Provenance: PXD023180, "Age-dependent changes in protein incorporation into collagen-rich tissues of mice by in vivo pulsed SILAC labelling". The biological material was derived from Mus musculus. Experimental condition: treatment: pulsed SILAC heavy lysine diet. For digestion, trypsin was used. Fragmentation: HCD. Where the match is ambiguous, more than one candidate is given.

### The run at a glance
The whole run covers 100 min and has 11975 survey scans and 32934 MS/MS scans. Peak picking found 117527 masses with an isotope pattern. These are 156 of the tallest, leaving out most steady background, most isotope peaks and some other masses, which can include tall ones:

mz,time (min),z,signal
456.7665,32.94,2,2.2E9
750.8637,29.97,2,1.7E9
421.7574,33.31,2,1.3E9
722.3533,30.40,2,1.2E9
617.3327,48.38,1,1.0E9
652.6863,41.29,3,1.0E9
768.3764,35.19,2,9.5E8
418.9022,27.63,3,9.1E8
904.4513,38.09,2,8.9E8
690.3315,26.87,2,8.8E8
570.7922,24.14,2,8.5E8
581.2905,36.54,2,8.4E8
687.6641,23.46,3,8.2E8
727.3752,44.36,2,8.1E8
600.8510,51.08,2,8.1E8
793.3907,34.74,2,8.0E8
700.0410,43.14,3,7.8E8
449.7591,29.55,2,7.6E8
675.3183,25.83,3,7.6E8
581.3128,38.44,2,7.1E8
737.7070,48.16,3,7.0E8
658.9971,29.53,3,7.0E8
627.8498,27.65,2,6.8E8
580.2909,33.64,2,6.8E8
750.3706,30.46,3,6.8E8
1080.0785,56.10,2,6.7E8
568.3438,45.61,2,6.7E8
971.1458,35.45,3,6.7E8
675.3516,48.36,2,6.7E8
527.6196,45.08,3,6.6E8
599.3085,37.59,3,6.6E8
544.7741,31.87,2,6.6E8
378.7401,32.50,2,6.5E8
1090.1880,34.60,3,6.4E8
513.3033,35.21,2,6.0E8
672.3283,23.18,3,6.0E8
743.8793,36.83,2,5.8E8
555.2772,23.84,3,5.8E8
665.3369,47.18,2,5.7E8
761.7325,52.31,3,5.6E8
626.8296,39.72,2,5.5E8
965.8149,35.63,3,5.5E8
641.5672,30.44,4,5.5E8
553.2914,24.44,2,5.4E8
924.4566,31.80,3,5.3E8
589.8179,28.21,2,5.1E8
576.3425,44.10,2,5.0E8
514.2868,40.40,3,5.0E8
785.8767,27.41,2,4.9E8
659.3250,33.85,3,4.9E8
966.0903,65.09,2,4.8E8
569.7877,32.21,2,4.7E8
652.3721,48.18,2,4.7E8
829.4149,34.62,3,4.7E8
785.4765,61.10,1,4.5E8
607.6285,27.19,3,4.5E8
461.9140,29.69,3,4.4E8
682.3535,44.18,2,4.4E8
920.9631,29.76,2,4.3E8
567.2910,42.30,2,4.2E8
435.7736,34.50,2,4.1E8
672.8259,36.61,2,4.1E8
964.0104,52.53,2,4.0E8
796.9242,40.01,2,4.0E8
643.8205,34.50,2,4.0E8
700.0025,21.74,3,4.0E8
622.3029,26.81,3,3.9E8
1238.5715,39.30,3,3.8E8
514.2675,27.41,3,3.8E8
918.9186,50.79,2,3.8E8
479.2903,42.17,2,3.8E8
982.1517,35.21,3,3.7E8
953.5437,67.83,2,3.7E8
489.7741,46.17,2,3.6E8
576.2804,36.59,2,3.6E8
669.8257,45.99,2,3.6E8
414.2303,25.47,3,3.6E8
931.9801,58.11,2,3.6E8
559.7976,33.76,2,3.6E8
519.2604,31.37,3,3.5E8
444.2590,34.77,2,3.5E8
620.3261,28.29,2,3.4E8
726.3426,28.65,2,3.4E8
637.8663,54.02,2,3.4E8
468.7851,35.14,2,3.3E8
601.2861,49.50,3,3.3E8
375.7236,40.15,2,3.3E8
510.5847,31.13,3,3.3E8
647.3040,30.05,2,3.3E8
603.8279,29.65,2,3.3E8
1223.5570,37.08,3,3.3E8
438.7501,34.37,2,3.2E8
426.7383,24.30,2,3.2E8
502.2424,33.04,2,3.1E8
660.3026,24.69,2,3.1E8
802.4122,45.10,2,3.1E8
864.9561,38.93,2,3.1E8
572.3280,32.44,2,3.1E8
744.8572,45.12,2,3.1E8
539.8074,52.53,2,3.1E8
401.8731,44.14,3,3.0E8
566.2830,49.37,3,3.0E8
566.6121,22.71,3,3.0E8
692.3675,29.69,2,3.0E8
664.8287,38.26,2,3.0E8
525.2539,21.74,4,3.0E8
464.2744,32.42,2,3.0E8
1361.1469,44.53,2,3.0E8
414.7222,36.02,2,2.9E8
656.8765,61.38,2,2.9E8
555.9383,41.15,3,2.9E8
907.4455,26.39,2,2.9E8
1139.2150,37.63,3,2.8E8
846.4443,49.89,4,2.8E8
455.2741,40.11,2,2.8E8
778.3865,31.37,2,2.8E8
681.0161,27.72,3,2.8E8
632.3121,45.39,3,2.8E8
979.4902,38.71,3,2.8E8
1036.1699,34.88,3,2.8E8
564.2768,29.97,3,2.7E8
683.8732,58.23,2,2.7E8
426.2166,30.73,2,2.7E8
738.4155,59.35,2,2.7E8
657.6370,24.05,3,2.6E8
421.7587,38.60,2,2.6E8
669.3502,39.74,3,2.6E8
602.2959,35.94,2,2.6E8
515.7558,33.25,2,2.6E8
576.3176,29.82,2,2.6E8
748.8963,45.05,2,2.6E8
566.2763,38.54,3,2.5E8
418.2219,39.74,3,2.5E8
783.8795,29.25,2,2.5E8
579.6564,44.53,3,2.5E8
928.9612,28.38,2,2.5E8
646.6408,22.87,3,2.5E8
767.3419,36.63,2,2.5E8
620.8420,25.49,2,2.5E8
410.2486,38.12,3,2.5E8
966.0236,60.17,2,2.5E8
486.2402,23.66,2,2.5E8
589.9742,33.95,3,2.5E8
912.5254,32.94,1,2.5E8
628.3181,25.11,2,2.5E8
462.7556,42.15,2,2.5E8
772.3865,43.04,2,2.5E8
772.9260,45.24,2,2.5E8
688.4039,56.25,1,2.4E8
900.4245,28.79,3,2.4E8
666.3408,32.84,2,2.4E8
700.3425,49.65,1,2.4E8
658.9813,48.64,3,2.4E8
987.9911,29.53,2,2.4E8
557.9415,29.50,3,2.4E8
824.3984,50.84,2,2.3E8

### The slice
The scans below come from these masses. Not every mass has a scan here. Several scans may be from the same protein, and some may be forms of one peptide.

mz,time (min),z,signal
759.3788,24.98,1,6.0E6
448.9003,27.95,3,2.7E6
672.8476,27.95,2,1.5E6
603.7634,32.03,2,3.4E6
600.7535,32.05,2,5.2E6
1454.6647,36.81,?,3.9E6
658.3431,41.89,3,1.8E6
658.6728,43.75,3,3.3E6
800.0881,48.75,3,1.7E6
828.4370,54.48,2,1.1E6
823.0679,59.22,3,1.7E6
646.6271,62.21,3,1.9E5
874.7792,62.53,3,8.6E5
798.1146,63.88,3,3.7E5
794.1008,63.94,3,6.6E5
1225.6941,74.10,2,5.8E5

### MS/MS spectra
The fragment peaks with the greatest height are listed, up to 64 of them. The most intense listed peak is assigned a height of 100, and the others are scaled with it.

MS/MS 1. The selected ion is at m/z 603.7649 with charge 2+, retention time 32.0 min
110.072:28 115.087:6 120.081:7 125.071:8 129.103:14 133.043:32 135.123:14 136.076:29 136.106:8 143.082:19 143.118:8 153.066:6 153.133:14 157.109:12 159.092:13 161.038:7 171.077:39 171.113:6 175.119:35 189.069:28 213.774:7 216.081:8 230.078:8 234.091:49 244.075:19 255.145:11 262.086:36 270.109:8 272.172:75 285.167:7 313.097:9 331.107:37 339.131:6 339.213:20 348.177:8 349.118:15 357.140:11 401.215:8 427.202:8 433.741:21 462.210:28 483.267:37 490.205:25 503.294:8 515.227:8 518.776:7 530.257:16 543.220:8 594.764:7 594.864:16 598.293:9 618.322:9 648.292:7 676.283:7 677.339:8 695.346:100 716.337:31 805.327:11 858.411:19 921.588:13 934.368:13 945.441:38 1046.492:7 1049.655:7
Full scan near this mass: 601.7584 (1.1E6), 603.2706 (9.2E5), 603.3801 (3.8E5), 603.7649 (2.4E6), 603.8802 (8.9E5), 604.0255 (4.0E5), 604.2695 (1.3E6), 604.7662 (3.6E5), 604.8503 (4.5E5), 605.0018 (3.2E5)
Labelled peaks:
| m/z | ion |
|---|---|
| 153.133 | y1 |
| 339.213 | y2 |
| 483.267 | y4 |
| 598.293 | y5 |
| 695.346 | y6 |
| 348.177 | y6++ |
| 858.411 | y7 |
| 945.441 | y8 |
| 1046.492 | y9 |
| 262.086 | b2 |
| 349.118 | b3 |
| 135.123 | y1-H2O |
| 136.106 | y1-NH3 |
| 677.339 | y6-H2O |
| 244.075 | b2-H2O |
| 331.107 | b3-H2O |
| 133.043 | a1 |
| 234.091 | a2 |
| 594.764 | p-H2O++ |
| 270.109 | int. PDG |
| 357.140 | int. PDGS |
| 543.220 | int. PDGSW |
| 136.076 | imm(Y) |
| 159.092 | imm(W) |
Best hit: C[+57.0215]TSYPDGSWK[+6.0201], secure, 99%
Protein: Thrombospondin-1 (Thbs1, P35441)

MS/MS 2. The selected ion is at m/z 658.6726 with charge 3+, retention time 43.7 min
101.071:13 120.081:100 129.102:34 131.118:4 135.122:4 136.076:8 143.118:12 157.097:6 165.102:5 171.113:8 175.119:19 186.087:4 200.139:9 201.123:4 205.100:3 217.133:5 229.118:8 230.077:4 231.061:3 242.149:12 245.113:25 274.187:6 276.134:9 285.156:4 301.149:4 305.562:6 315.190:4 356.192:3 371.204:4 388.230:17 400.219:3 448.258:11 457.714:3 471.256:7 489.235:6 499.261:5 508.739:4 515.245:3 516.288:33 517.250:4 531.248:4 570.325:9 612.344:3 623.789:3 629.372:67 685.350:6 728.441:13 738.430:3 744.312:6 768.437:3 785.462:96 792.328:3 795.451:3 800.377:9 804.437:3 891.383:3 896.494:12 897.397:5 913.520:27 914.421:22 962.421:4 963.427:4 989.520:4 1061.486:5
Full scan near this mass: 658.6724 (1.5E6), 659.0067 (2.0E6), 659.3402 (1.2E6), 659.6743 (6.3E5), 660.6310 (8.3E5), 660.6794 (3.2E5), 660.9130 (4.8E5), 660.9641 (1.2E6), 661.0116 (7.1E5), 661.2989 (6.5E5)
Labelled peaks:
| m/z | ion |
|---|---|
| 175.119 | y1 |
| 274.187 | y2 |
| 388.230 | y3 |
| 516.288 | y4 |
| 629.372 | y5 |
| 315.190 | y5++ |
| 728.441 | y6 |
| 785.462 | y7 |
| 913.520 | y8 |
| 171.113 | b2 |
| 471.256 | b5 |
| 570.325 | b6 |
| 685.350 | b7 |
| 800.377 | b8 |
| 914.421 | b9 |
| 457.714 | b9++ |
| 1061.486 | b10 |
| 531.248 | b10++ |
| 623.789 | b12++ |
| 371.204 | y3-NH3 |
| 499.261 | y4-NH3 |
| 612.344 | y5-NH3 |
| 768.437 | y7-NH3 |
| 896.494 | y8-NH3 |
| 897.397 | b9-NH3 |
| 143.118 | a2 |
| 129.102 | int. GV-CO |
| 157.097 | int. GV |
| 186.087 | int. QG |
| 200.139 | int. AK |
| 230.077 | int. DN |
| 231.061 | int. N[+0.9840]D |
| 242.149 | int. LQ |
| 276.134 | int. FQ |
| 285.156 | int. QGV |
| 301.149 | int. KGD |
| 356.192 | int. LQN |
| 400.219 | int. KGDV |
| 101.071 | imm(Q) |
| 120.081 | imm(F) |
Best hit: VAKGDVN[+0.9840]DNFQGVLQNVR, secure, 99%
Protein: Thrombospondin-1 (Thbs1, P35441)

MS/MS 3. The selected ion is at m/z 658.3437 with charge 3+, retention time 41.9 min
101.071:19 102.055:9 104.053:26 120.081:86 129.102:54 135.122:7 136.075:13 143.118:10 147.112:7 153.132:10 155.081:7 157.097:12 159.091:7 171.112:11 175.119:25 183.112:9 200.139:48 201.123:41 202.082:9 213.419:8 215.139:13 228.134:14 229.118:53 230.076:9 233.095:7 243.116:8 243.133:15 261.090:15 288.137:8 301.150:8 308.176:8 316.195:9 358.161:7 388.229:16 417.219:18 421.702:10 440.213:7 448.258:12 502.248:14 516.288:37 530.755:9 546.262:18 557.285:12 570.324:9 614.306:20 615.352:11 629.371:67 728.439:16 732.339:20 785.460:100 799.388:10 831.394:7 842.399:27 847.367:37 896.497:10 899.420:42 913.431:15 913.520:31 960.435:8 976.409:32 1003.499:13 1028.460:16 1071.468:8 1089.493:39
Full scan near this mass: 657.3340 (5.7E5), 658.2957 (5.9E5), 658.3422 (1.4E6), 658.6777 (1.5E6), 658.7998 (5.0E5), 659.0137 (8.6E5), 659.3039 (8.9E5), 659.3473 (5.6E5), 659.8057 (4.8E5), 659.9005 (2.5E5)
Compared with scan 2, the neutral mass is about 0.99 Da lighter. The peaks in common include that scan's b6, y1, y3, y4, y5, y6, y7 and y8. Moved by the same mass, divided by the ion's charge: scan 2's b8 to 799.388, b9 to 913.431, b10++ to 530.755.
Labelled peaks:
| m/z | ion |
|---|---|
| 175.119 | y1 |
| 388.229 | y3 |
| 516.288 | y4 |
| 629.371 | y5 |
| 728.439 | y6 |
| 785.460 | y7 |
| 913.520 | y8 |
| 171.112 | b2 |
| 570.324 | b6 |
| 799.388 | b8 |
| 913.431 | b9 |
| 530.755 | b10++ |
| 896.497 | y8-NH3 |
| 143.118 | a2 |
| 301.150 | int. KGD |
| 101.071 | imm(Q) |
| 120.081 | imm(F) |
Best hit: VAKGDVNDNFQGVLQNVR, secure, 99%
Protein: Thrombospondin-1 (Thbs1, P35441)

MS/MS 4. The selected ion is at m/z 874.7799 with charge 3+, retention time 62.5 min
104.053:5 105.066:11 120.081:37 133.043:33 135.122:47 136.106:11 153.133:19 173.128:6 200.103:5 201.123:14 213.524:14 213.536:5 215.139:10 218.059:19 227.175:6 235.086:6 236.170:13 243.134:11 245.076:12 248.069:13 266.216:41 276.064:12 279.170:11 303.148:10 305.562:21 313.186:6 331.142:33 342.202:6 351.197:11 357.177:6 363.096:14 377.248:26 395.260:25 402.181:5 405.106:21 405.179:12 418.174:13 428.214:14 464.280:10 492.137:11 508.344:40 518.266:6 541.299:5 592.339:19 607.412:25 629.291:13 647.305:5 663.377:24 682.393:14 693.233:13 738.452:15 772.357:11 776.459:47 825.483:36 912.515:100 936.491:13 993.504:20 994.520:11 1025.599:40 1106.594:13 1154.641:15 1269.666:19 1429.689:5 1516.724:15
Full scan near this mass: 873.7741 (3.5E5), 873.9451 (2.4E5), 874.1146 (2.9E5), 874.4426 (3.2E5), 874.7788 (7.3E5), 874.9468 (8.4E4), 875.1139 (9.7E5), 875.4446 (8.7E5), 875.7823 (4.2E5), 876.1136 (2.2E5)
Labelled peaks:
| m/z | ion |
|---|---|
| 153.133 | y1 |
| 266.216 | y2 |
| 395.260 | y3 |
| 508.344 | y4 |
| 607.412 | y5 |
| 738.452 | y6 |
| 825.483 | y7 |
| 912.515 | y8 |
| 1025.599 | y9 |
| 1154.641 | y10 |
| 1269.666 | y11 |
| 1429.689 | y12 |
| 1516.724 | y13 |
| 236.170 | b2 |
| 351.197 | b3 |
| 464.280 | b4 |
| 592.339 | b5 |
| 663.377 | b6 |
| 776.459 | b7 |
| 936.491 | b8 |
| 993.504 | b9 |
| 1106.594 | b10 |
| 135.122 | y1-H2O |
| 136.106 | y1-NH3 |
| 377.248 | y3-H2O |
| 173.128 | int. LS-CO |
| 200.103 | int. QA |
| 201.123 | int. LS |
| 215.139 | int. EL-CO |
| 218.059 | int. C[+57.0215]G |
| 243.134 | int. EL |
| 245.076 | int. DE |
| 248.069 | int. SC[+57.0215] |
| 276.064 | int. C[+57.0215]D |
| 313.186 | int. LQA |
| 331.142 | int. IC[+57.0215]G |
| 342.202 | int. VLE |
| 357.177 | int. DLQ |
| 363.096 | int. SC[+57.0215]D |
| 402.181 | int. AIC[+57.0215]G |
| 405.106 | int. C[+57.0215]DE |
| 405.179 | int. SSMV |
| 418.174 | int. C[+57.0215]GLS |
| 428.214 | int. DLQA |
| 492.137 | int. SC[+57.0215]DE |
| 104.053 | imm(M) |
| 133.043 | imm(C(cam)) |
Best hit: TK[+6.0201]DLQAIC[+57.0215]GLSC[+57.0215]DELSSMVLELK[+6.0201], secure, 99%
Protein: Thrombospondin-1 (Thbs1, P35441)

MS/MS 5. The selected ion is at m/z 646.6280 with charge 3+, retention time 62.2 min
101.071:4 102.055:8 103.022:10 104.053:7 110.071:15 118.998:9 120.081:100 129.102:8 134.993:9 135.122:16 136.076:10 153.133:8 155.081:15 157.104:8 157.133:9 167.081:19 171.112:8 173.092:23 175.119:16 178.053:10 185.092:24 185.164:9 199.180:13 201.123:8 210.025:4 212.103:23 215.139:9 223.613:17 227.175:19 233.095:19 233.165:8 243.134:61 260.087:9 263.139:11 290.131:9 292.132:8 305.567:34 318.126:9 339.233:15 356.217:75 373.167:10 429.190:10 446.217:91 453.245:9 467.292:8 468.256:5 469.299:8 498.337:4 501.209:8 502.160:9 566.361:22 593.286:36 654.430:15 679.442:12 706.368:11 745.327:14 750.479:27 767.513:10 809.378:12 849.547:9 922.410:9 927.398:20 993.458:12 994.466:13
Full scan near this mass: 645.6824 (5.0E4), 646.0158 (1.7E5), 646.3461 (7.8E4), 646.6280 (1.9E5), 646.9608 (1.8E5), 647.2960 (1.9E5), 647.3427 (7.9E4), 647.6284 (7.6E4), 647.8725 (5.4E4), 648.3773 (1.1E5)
Labelled peaks:
| m/z | ion |
|---|---|
| 175.119 | y1 |
| 446.217 | y4 |
| 223.613 | y4++ |
| 593.286 | y5 |
| 706.368 | y6 |
| 809.378 | y7 |
| 993.458 | y9 |
| 429.190 | y4-NH3 |
| 927.398 | b8-H2O |
| 102.055 | a1 |
| 173.092 | a2 |
| 501.209 | int. THFD |
| 745.327 | int. PFTHFD |
| 110.071 | imm(H) |
| 120.081 | imm(F) |
| 994.466 | y9 13C |
Best hit: EAPFTHFDPSCLFPACR, probable, 90%
Protein: Carbonic anhydrase 3 (Ca3, P16015)

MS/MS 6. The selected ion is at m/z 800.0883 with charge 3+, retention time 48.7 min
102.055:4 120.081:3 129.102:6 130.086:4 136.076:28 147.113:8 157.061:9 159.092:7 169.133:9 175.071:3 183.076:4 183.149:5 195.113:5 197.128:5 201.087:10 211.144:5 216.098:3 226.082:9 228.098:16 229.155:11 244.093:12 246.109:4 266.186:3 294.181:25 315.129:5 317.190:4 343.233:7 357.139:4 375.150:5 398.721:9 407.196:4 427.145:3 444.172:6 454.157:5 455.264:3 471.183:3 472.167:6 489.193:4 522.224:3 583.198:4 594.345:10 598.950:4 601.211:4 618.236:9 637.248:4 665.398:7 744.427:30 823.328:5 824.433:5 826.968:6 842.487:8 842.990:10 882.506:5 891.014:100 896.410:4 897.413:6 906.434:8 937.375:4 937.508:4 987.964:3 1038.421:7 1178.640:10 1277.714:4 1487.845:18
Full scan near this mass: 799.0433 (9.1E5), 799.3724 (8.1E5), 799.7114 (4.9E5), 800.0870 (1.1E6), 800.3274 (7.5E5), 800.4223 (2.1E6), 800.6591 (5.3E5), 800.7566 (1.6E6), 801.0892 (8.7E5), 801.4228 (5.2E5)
Labelled peaks:
| m/z | ion |
|---|---|
| 147.113 | y1 |
| 343.233 | y3 |
| 665.398 | y6 |
| 1178.640 | y10 |
| 1277.714 | y11 |
| 1487.845 | y13 |
| 744.427 | y13++ |
| 842.487 | y15++ |
| 891.014 | y16++ |
| 175.071 | b2 |
| 246.109 | b3 |
| 375.150 | b4 |
| 489.193 | b5 |
| 618.236 | b6 |
| 129.102 | y1-H2O |
| 130.086 | y1-NH3 |
| 229.155 | y2-NH3 |
| 882.506 | y16-NH3++ |
| 157.061 | b2-H2O |
| 228.098 | b3-H2O |
| 357.139 | b4-H2O |
| 471.183 | b5-H2O |
| 472.167 | b5-NH3 |
| 601.211 | b6-NH3 |
| 169.133 | int. PV-CO |
| 183.076 | int. AE-H2O |
| 183.149 | int. PL-CO |
| 195.113 | int. PP |
| 197.128 | int. PV |
| 201.087 | int. AE |
| 211.144 | int. PL |
| 216.098 | int. EN-CO |
| 226.082 | int. EN-H2O |
| 244.093 | int. EN |
| 294.181 | int. PPV |
| 315.129 | int. AEN |
| 444.172 | int. AENE |
| 102.055 | imm(E) |
| 159.092 | imm(W) |
| 842.990 | y15++ 13C |
Best hit: SSAENEPPVPLVGNWRPPQPVK, secure, 99%
Protein: Carbonic anhydrase 3 (Ca3, P16015)

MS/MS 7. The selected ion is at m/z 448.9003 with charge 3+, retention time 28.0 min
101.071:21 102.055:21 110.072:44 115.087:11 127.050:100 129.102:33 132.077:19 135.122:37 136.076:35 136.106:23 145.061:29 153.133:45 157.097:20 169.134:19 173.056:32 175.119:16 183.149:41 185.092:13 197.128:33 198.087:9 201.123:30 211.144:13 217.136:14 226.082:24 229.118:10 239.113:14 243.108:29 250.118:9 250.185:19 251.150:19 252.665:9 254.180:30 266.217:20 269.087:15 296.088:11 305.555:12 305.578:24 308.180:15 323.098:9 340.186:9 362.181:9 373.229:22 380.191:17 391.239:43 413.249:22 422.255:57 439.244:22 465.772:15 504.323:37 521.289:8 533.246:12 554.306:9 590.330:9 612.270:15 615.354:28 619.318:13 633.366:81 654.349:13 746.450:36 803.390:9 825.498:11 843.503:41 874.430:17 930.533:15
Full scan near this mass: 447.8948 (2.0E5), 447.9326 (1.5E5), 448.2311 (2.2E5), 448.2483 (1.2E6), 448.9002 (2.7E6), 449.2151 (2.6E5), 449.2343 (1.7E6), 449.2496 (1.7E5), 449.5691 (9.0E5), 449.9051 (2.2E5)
Labelled peaks:
| m/z | ion |
|---|---|
| 153.133 | y1 |
| 254.180 | y2 |
| 391.239 | y3 |
| 504.323 | y4 |
| 252.665 | y4++ |
| 633.366 | y5 |
| 746.450 | y6 |
| 843.503 | y7 |
| 422.255 | y7++ |
| 930.533 | y8 |
| 465.772 | y8++ |
| 173.056 | b2 |
| 135.122 | y1-H2O |
| 136.106 | y1-NH3 |
| 373.229 | y3-H2O |
| 615.354 | y5-H2O |
| 308.180 | y5-H2O++ |
| 825.498 | y7-H2O |
| 413.249 | y7-H2O++ |
| 521.289 | y9-NH3++ |
| 269.087 | b3-H2O |
| 145.061 | a2 |
| 157.097 | int. SP-CO |
| 183.149 | int. PI-CO |
| 185.092 | int. SP |
| 211.144 | int. PI |
| 239.113 | int. HT |
| 243.108 | int. NQ |
| 251.150 | int. LH |
| 340.186 | int. PIE |
| 362.181 | int. ELH-H2O |
| 380.191 | int. ELH |
| 590.330 | int. PIELH |
| 101.071 | imm(Q) |
| 102.055 | imm(E) |
| 110.072 | imm(H) |
Best hit: GDNQSPIELHTK[+6.0201], secure, 99%
Protein: Carbonic anhydrase 3 (Ca3, P16015)

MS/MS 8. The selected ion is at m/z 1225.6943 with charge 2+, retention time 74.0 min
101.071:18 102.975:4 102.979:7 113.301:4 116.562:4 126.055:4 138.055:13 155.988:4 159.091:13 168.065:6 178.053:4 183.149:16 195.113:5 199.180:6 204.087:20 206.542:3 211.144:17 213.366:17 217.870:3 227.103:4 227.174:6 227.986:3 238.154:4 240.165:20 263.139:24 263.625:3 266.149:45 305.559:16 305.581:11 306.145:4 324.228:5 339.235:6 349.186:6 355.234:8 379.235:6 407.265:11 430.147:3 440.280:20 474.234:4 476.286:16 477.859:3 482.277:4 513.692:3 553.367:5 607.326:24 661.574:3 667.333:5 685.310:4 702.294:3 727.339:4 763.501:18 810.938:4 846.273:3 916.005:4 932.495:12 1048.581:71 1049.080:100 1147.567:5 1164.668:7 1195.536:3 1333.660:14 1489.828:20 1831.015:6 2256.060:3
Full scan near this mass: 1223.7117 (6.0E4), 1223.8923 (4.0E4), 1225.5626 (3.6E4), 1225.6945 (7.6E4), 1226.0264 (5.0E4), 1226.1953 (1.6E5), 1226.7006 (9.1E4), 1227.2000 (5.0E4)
Labelled peaks:
| m/z | ion |
|---|---|
| 240.165 | y2 |
| 339.235 | y3 |
| 440.280 | y4 |
| 553.367 | y5 |
| 763.501 | y7 |
| 1164.668 | y10 |
| 1489.828 | y13 |
| 810.938 | y14++ |
| 1831.015 | y16 |
| 916.005 | y16++ |
| 1048.581 | y19++ |
| 227.174 | b2 |
| 355.234 | b3 |
| 199.180 | a2 |
| 266.149 | int. PPA |
| 324.228 | int. PLL |
| 379.235 | int. PAPI |
| 476.286 | int. PPAPI |
| 607.326 | int. PPAPIM |
| 727.339 | int. PLDTNW |
| 101.071 | imm(Q) |
| 159.091 | imm(W) |
| 1049.080 | y19++ 13C |
Best hit: LLQPPAPIMPLDTNWPLLTVSK[+6.0201], secure, 99%
Protein: Coatomer subunit alpha (Copa, Q8CIE6)

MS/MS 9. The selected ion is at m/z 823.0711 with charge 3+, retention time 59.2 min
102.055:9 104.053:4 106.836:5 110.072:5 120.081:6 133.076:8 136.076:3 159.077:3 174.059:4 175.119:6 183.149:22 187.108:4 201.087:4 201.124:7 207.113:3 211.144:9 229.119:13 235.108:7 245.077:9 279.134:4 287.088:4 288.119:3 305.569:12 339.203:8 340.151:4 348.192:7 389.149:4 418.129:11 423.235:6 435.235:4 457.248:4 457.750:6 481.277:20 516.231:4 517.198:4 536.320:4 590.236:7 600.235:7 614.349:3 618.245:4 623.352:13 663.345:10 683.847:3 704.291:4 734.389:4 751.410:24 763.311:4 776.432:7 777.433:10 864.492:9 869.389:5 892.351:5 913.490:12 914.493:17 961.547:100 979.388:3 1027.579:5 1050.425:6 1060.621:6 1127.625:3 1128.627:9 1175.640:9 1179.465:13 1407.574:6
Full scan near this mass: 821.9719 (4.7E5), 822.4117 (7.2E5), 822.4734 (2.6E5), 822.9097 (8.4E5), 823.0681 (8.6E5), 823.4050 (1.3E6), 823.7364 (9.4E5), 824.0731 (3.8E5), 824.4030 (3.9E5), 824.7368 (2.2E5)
Labelled peaks:
| m/z | ion |
|---|---|
| 175.119 | y1 |
| 423.235 | y3 |
| 536.320 | y4 |
| 623.352 | y5 |
| 751.410 | y6 |
| 864.492 | y7 |
| 961.547 | y8 |
| 481.277 | y8++ |
| 1060.621 | y9 |
| 1175.640 | y10 |
| 229.119 | b2 |
| 389.149 | b3 |
| 763.311 | b6 |
| 892.351 | b7 |
| 979.388 | b8 |
| 1050.425 | b9 |
| 1179.465 | b10 |
| 590.236 | b10++ |
| 1407.574 | b12 |
| 704.291 | b12++ |
| 734.389 | y6-NH3 |
| 517.198 | b9-NH3++ |
| 201.124 | a2 |
| 159.077 | int. SA |
| 183.149 | int. PI-CO |
| 201.087 | int. AE |
| 211.144 | int. PI |
| 288.119 | int. ESA |
| 339.203 | int. PIQ |
| 348.192 | int. SIF |
| 102.055 | imm(E) |
| 104.053 | imm(M) |
| 120.081 | imm(F) |
Best hit: IDC[+57.0215]DKMESAELDVPIQSIFTR, probable, 90%
Protein: Thrombospondin-1 (Thbs1, P35441)

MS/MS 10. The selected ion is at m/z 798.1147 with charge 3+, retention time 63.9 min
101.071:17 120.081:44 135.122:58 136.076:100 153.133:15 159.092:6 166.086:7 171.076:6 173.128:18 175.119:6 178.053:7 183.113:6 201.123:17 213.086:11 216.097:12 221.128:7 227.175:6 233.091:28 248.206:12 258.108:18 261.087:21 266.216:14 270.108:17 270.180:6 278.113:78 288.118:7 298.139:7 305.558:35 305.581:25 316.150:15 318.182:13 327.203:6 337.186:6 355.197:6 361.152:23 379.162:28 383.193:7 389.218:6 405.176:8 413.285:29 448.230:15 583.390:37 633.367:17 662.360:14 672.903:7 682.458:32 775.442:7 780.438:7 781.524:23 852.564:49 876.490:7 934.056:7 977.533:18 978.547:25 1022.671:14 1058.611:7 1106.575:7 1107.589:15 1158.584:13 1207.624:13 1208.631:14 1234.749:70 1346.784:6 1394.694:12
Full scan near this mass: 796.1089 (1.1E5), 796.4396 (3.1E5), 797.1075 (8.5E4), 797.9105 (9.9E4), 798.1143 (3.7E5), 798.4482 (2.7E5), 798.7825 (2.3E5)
Labelled peaks:
| m/z | ion |
|---|---|
| 153.133 | y1 |
| 266.216 | y2 |
| 413.285 | y3 |
| 583.390 | y5 |
| 682.458 | y6 |
| 781.524 | y7 |
| 852.564 | y8 |
| 1022.671 | y10 |
| 1234.749 | y12 |
| 934.056 | y18++ |
| 278.113 | b2 |
| 379.162 | b3 |
| 1158.584 | b10 |
| 135.122 | y1-H2O |
| 248.206 | y2-H2O |
| 672.903 | y13-H2O++ |
| 261.087 | b2-NH3 |
| 361.152 | b3-H2O |
| 213.086 | int. PD |
| 216.097 | int. NT |
| 258.108 | int. GEA |
| 270.108 | int. PDG |
| 270.180 | int. AVV |
| 318.182 | int. GIF |
| 327.203 | int. AVVG |
| 383.193 | int. PDGI |
| 405.176 | int. FGEA |
| 101.071 | imm(Q) |
| 120.081 | imm(F) |
| 136.076 | imm(Y) |
Best hit: YNTFGEALK[+6.0201]QPDGIAVVGIFLK[+6.0201], secure, 99%
Protein: Carbonic anhydrase 3 (Ca3, P16015)

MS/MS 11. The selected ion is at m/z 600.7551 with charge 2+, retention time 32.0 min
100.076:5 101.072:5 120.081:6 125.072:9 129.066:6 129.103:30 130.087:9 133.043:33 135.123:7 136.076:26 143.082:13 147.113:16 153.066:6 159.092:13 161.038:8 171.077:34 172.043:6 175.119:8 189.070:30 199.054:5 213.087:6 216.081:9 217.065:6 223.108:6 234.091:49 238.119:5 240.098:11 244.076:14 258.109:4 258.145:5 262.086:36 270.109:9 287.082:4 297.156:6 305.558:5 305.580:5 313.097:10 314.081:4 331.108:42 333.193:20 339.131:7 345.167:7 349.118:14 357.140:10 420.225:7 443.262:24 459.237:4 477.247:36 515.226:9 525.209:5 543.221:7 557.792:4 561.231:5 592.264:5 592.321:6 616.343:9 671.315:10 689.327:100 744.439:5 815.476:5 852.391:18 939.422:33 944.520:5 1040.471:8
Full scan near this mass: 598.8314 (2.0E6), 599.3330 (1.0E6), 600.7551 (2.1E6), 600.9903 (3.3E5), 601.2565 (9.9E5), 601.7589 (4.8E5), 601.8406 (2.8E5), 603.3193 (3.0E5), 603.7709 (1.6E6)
Compared with scan 1, this peptide measures about 6.02 Da lighter. The peaks in common include that scan's b2 and b3. Moved by the same mass, divided by the ion's charge: scan 1's y1 to 147.113, y2 to 333.193, y4 to 477.247, y6 to 689.327, y6++ to 345.167.
Labelled peaks:
| m/z | ion |
|---|---|
| 147.113 | y1 |
| 333.193 | y2 |
| 420.225 | y3 |
| 477.247 | y4 |
| 689.327 | y6 |
| 345.167 | y6++ |
| 852.391 | y7 |
| 939.422 | y8 |
| 1040.471 | y9 |
| 262.086 | b2 |
| 349.118 | b3 |
| 129.103 | y1-H2O |
| 130.087 | y1-NH3 |
| 459.237 | y4-H2O |
| 671.315 | y6-H2O |
| 244.076 | b2-H2O |
| 331.108 | b3-H2O |
| 133.043 | a1 |
| 234.091 | a2 |
| 213.087 | int. PD |
| 270.109 | int. PDG |
| 357.140 | int. PDGS |
| 543.221 | int. PDGSW |
| 136.076 | imm(Y) |
| 159.092 | imm(W) |
Best hit: C[+57.0215]TSYPDGSWK, secure, 99%
Protein: Thrombospondin-1 (Thbs1, P35441)

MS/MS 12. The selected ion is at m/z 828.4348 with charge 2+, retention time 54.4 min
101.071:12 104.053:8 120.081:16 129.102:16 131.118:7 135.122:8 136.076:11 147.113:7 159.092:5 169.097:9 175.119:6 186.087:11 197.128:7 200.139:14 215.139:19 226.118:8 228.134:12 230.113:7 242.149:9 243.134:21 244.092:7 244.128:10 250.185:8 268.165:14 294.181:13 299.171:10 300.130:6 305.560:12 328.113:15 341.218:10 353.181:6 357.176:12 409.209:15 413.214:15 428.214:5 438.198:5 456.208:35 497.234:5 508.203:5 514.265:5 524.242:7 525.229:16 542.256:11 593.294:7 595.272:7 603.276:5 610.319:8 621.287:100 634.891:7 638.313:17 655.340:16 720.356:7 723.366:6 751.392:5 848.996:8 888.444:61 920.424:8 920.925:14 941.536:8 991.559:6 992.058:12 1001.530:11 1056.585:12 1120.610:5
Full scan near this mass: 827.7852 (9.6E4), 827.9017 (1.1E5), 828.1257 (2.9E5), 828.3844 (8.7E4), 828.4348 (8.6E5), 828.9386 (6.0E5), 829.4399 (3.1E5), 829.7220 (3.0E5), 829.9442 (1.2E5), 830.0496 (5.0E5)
Labelled peaks:
| m/z | ion |
|---|---|
| 294.181 | y2 |
| 409.209 | y3 |
| 621.287 | y5 |
| 720.356 | y6 |
| 888.444 | y8 |
| 1001.530 | y9 |
| 243.134 | b2 |
| 357.176 | b3 |
| 428.214 | b4 |
| 542.256 | b5 |
| 655.340 | b6 |
| 603.276 | y5-H2O |
| 525.229 | b5-NH3 |
| 638.313 | b6-NH3 |
| 751.392 | b7-NH3 |
| 215.139 | a2 |
| 514.265 | a5 |
| 169.097 | int. PA |
| 186.087 | int. NA |
| 197.128 | int. VP |
| 200.139 | int. NL-CO |
| 228.134 | int. NL |
| 244.092 | int. EN |
| 244.128 | int. DK |
| 268.165 | int. PAV |
| 299.171 | int. ANL |
| 300.130 | int. NAN |
| 328.113 | int. PDD |
| 341.218 | int. NLI |
| 413.214 | int. NANL |
| 456.208 | int. PDDK |
| 595.272 | int. PAVPDD |
| 120.081 | imm(F) |
Best hit: IENANLIPAVPDDKF, secure, 99%
Protein: Thrombospondin-1 (Thbs1, P35441)

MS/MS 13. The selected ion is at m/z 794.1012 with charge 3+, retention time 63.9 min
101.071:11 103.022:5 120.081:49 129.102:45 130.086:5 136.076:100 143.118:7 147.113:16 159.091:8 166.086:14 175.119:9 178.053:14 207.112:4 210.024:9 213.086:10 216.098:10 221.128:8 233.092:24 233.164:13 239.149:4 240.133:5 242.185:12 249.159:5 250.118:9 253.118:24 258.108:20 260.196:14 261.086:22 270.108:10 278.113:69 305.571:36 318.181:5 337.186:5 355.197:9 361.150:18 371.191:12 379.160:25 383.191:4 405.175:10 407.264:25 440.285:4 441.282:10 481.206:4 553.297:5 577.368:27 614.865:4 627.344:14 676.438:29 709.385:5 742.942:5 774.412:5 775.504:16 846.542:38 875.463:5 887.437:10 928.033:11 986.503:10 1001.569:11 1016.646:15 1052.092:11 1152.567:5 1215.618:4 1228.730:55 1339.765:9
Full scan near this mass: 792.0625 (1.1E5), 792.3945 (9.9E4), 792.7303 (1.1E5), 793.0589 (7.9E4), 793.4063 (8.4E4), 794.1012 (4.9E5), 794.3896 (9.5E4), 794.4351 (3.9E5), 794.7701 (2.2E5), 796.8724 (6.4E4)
Compared with scan 10, the neutral mass is about 12.04 Da lighter. The peaks in common include that scan's b2 and b3. Shifted by that mass, divided by the ion's charge: scan 10's y18++ to 928.033.
Labelled peaks:
| m/z | ion |
|---|---|
| 147.113 | y1 |
| 260.196 | y2 |
| 407.264 | y3 |
| 577.368 | y5 |
| 676.438 | y6 |
| 775.504 | y7 |
| 846.542 | y8 |
| 1016.646 | y10 |
| 1228.730 | y12 |
| 614.865 | y12++ |
| 742.942 | y14++ |
| 928.033 | y18++ |
| 1001.569 | y19++ |
| 1052.092 | y20++ |
| 278.113 | b2 |
| 379.160 | b3 |
| 1152.567 | b10 |
| 129.102 | y1-H2O |
| 130.086 | y1-NH3 |
| 242.185 | y2-H2O |
| 1339.765 | y13-NH3 |
| 261.086 | b2-NH3 |
| 361.150 | b3-H2O |
| 250.118 | a2 |
| 213.086 | int. PD |
| 216.098 | int. NT |
| 258.108 | int. GEA |
| 270.108 | int. PDG |
| 318.181 | int. GIF |
| 371.191 | int. GEAL |
| 383.191 | int. PDGI |
| 405.175 | int. FGEA |
| 441.282 | int. ALKQ |
| 553.297 | int. PDGIAV |
| 101.071 | imm(Q) |
| 120.081 | imm(F) |
| 136.076 | imm(Y) |
Best hit: YNTFGEALKQPDGIAVVGIFLK, secure, 99%
Protein: Carbonic anhydrase 3 (Ca3, P16015)

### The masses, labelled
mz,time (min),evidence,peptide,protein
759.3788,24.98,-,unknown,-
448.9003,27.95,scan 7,GDNQSPIELHTK[+6.0201],Ca3
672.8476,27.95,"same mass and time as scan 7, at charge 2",GDNQSPIELHTK[+6.0201],Ca3
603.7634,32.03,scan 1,C[+57.0215]TSYPDGSWK[+6.0201],Thbs1
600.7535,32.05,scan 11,C[+57.0215]TSYPDGSWK,Thbs1
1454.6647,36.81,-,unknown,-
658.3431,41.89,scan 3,VAKGDVNDNFQGVLQNVR,Thbs1
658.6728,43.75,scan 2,VAKGDVN[+0.9840]DNFQGVLQNVR,Thbs1
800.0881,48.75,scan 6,SSAENEPPVPLVGNWRPPQPVK,Ca3
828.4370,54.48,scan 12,IENANLIPAVPDDKF,Thbs1
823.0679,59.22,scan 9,IDC[+57.0215]DKMESAELDVPIQSIFTR,Thbs1
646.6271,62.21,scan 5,EAPFTHFDPSCLFPACR,Ca3
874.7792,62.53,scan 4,TK[+6.0201]DLQAIC[+57.0215]GLSC[+57.0215]DELSSMVLELK[+6.0201],Thbs1
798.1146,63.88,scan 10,YNTFGEALK[+6.0201]QPDGIAVVGIFLK[+6.0201],Ca3
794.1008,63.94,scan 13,YNTFGEALKQPDGIAVVGIFLK,Ca3
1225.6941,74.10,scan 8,LLQPPAPIMPLDTNWPLLTVSK[+6.0201],Copa

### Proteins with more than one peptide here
- Scans 1, 2, 3, 4, 9, 11 and 12: 5 peptides of Thrombospondin-1 (Thbs1, P35441). These scans cover residues 61-75, 169-189, 199-216, 263-285 and 562-571 of its 1170 residues.
- Scans 5, 6, 7, 10 and 13: 4 peptides of Carbonic anhydrase 3 (Ca3, P16015). These scans cover residues 25-36, 127-148, 172-188 and 230-251 of its 260 residues.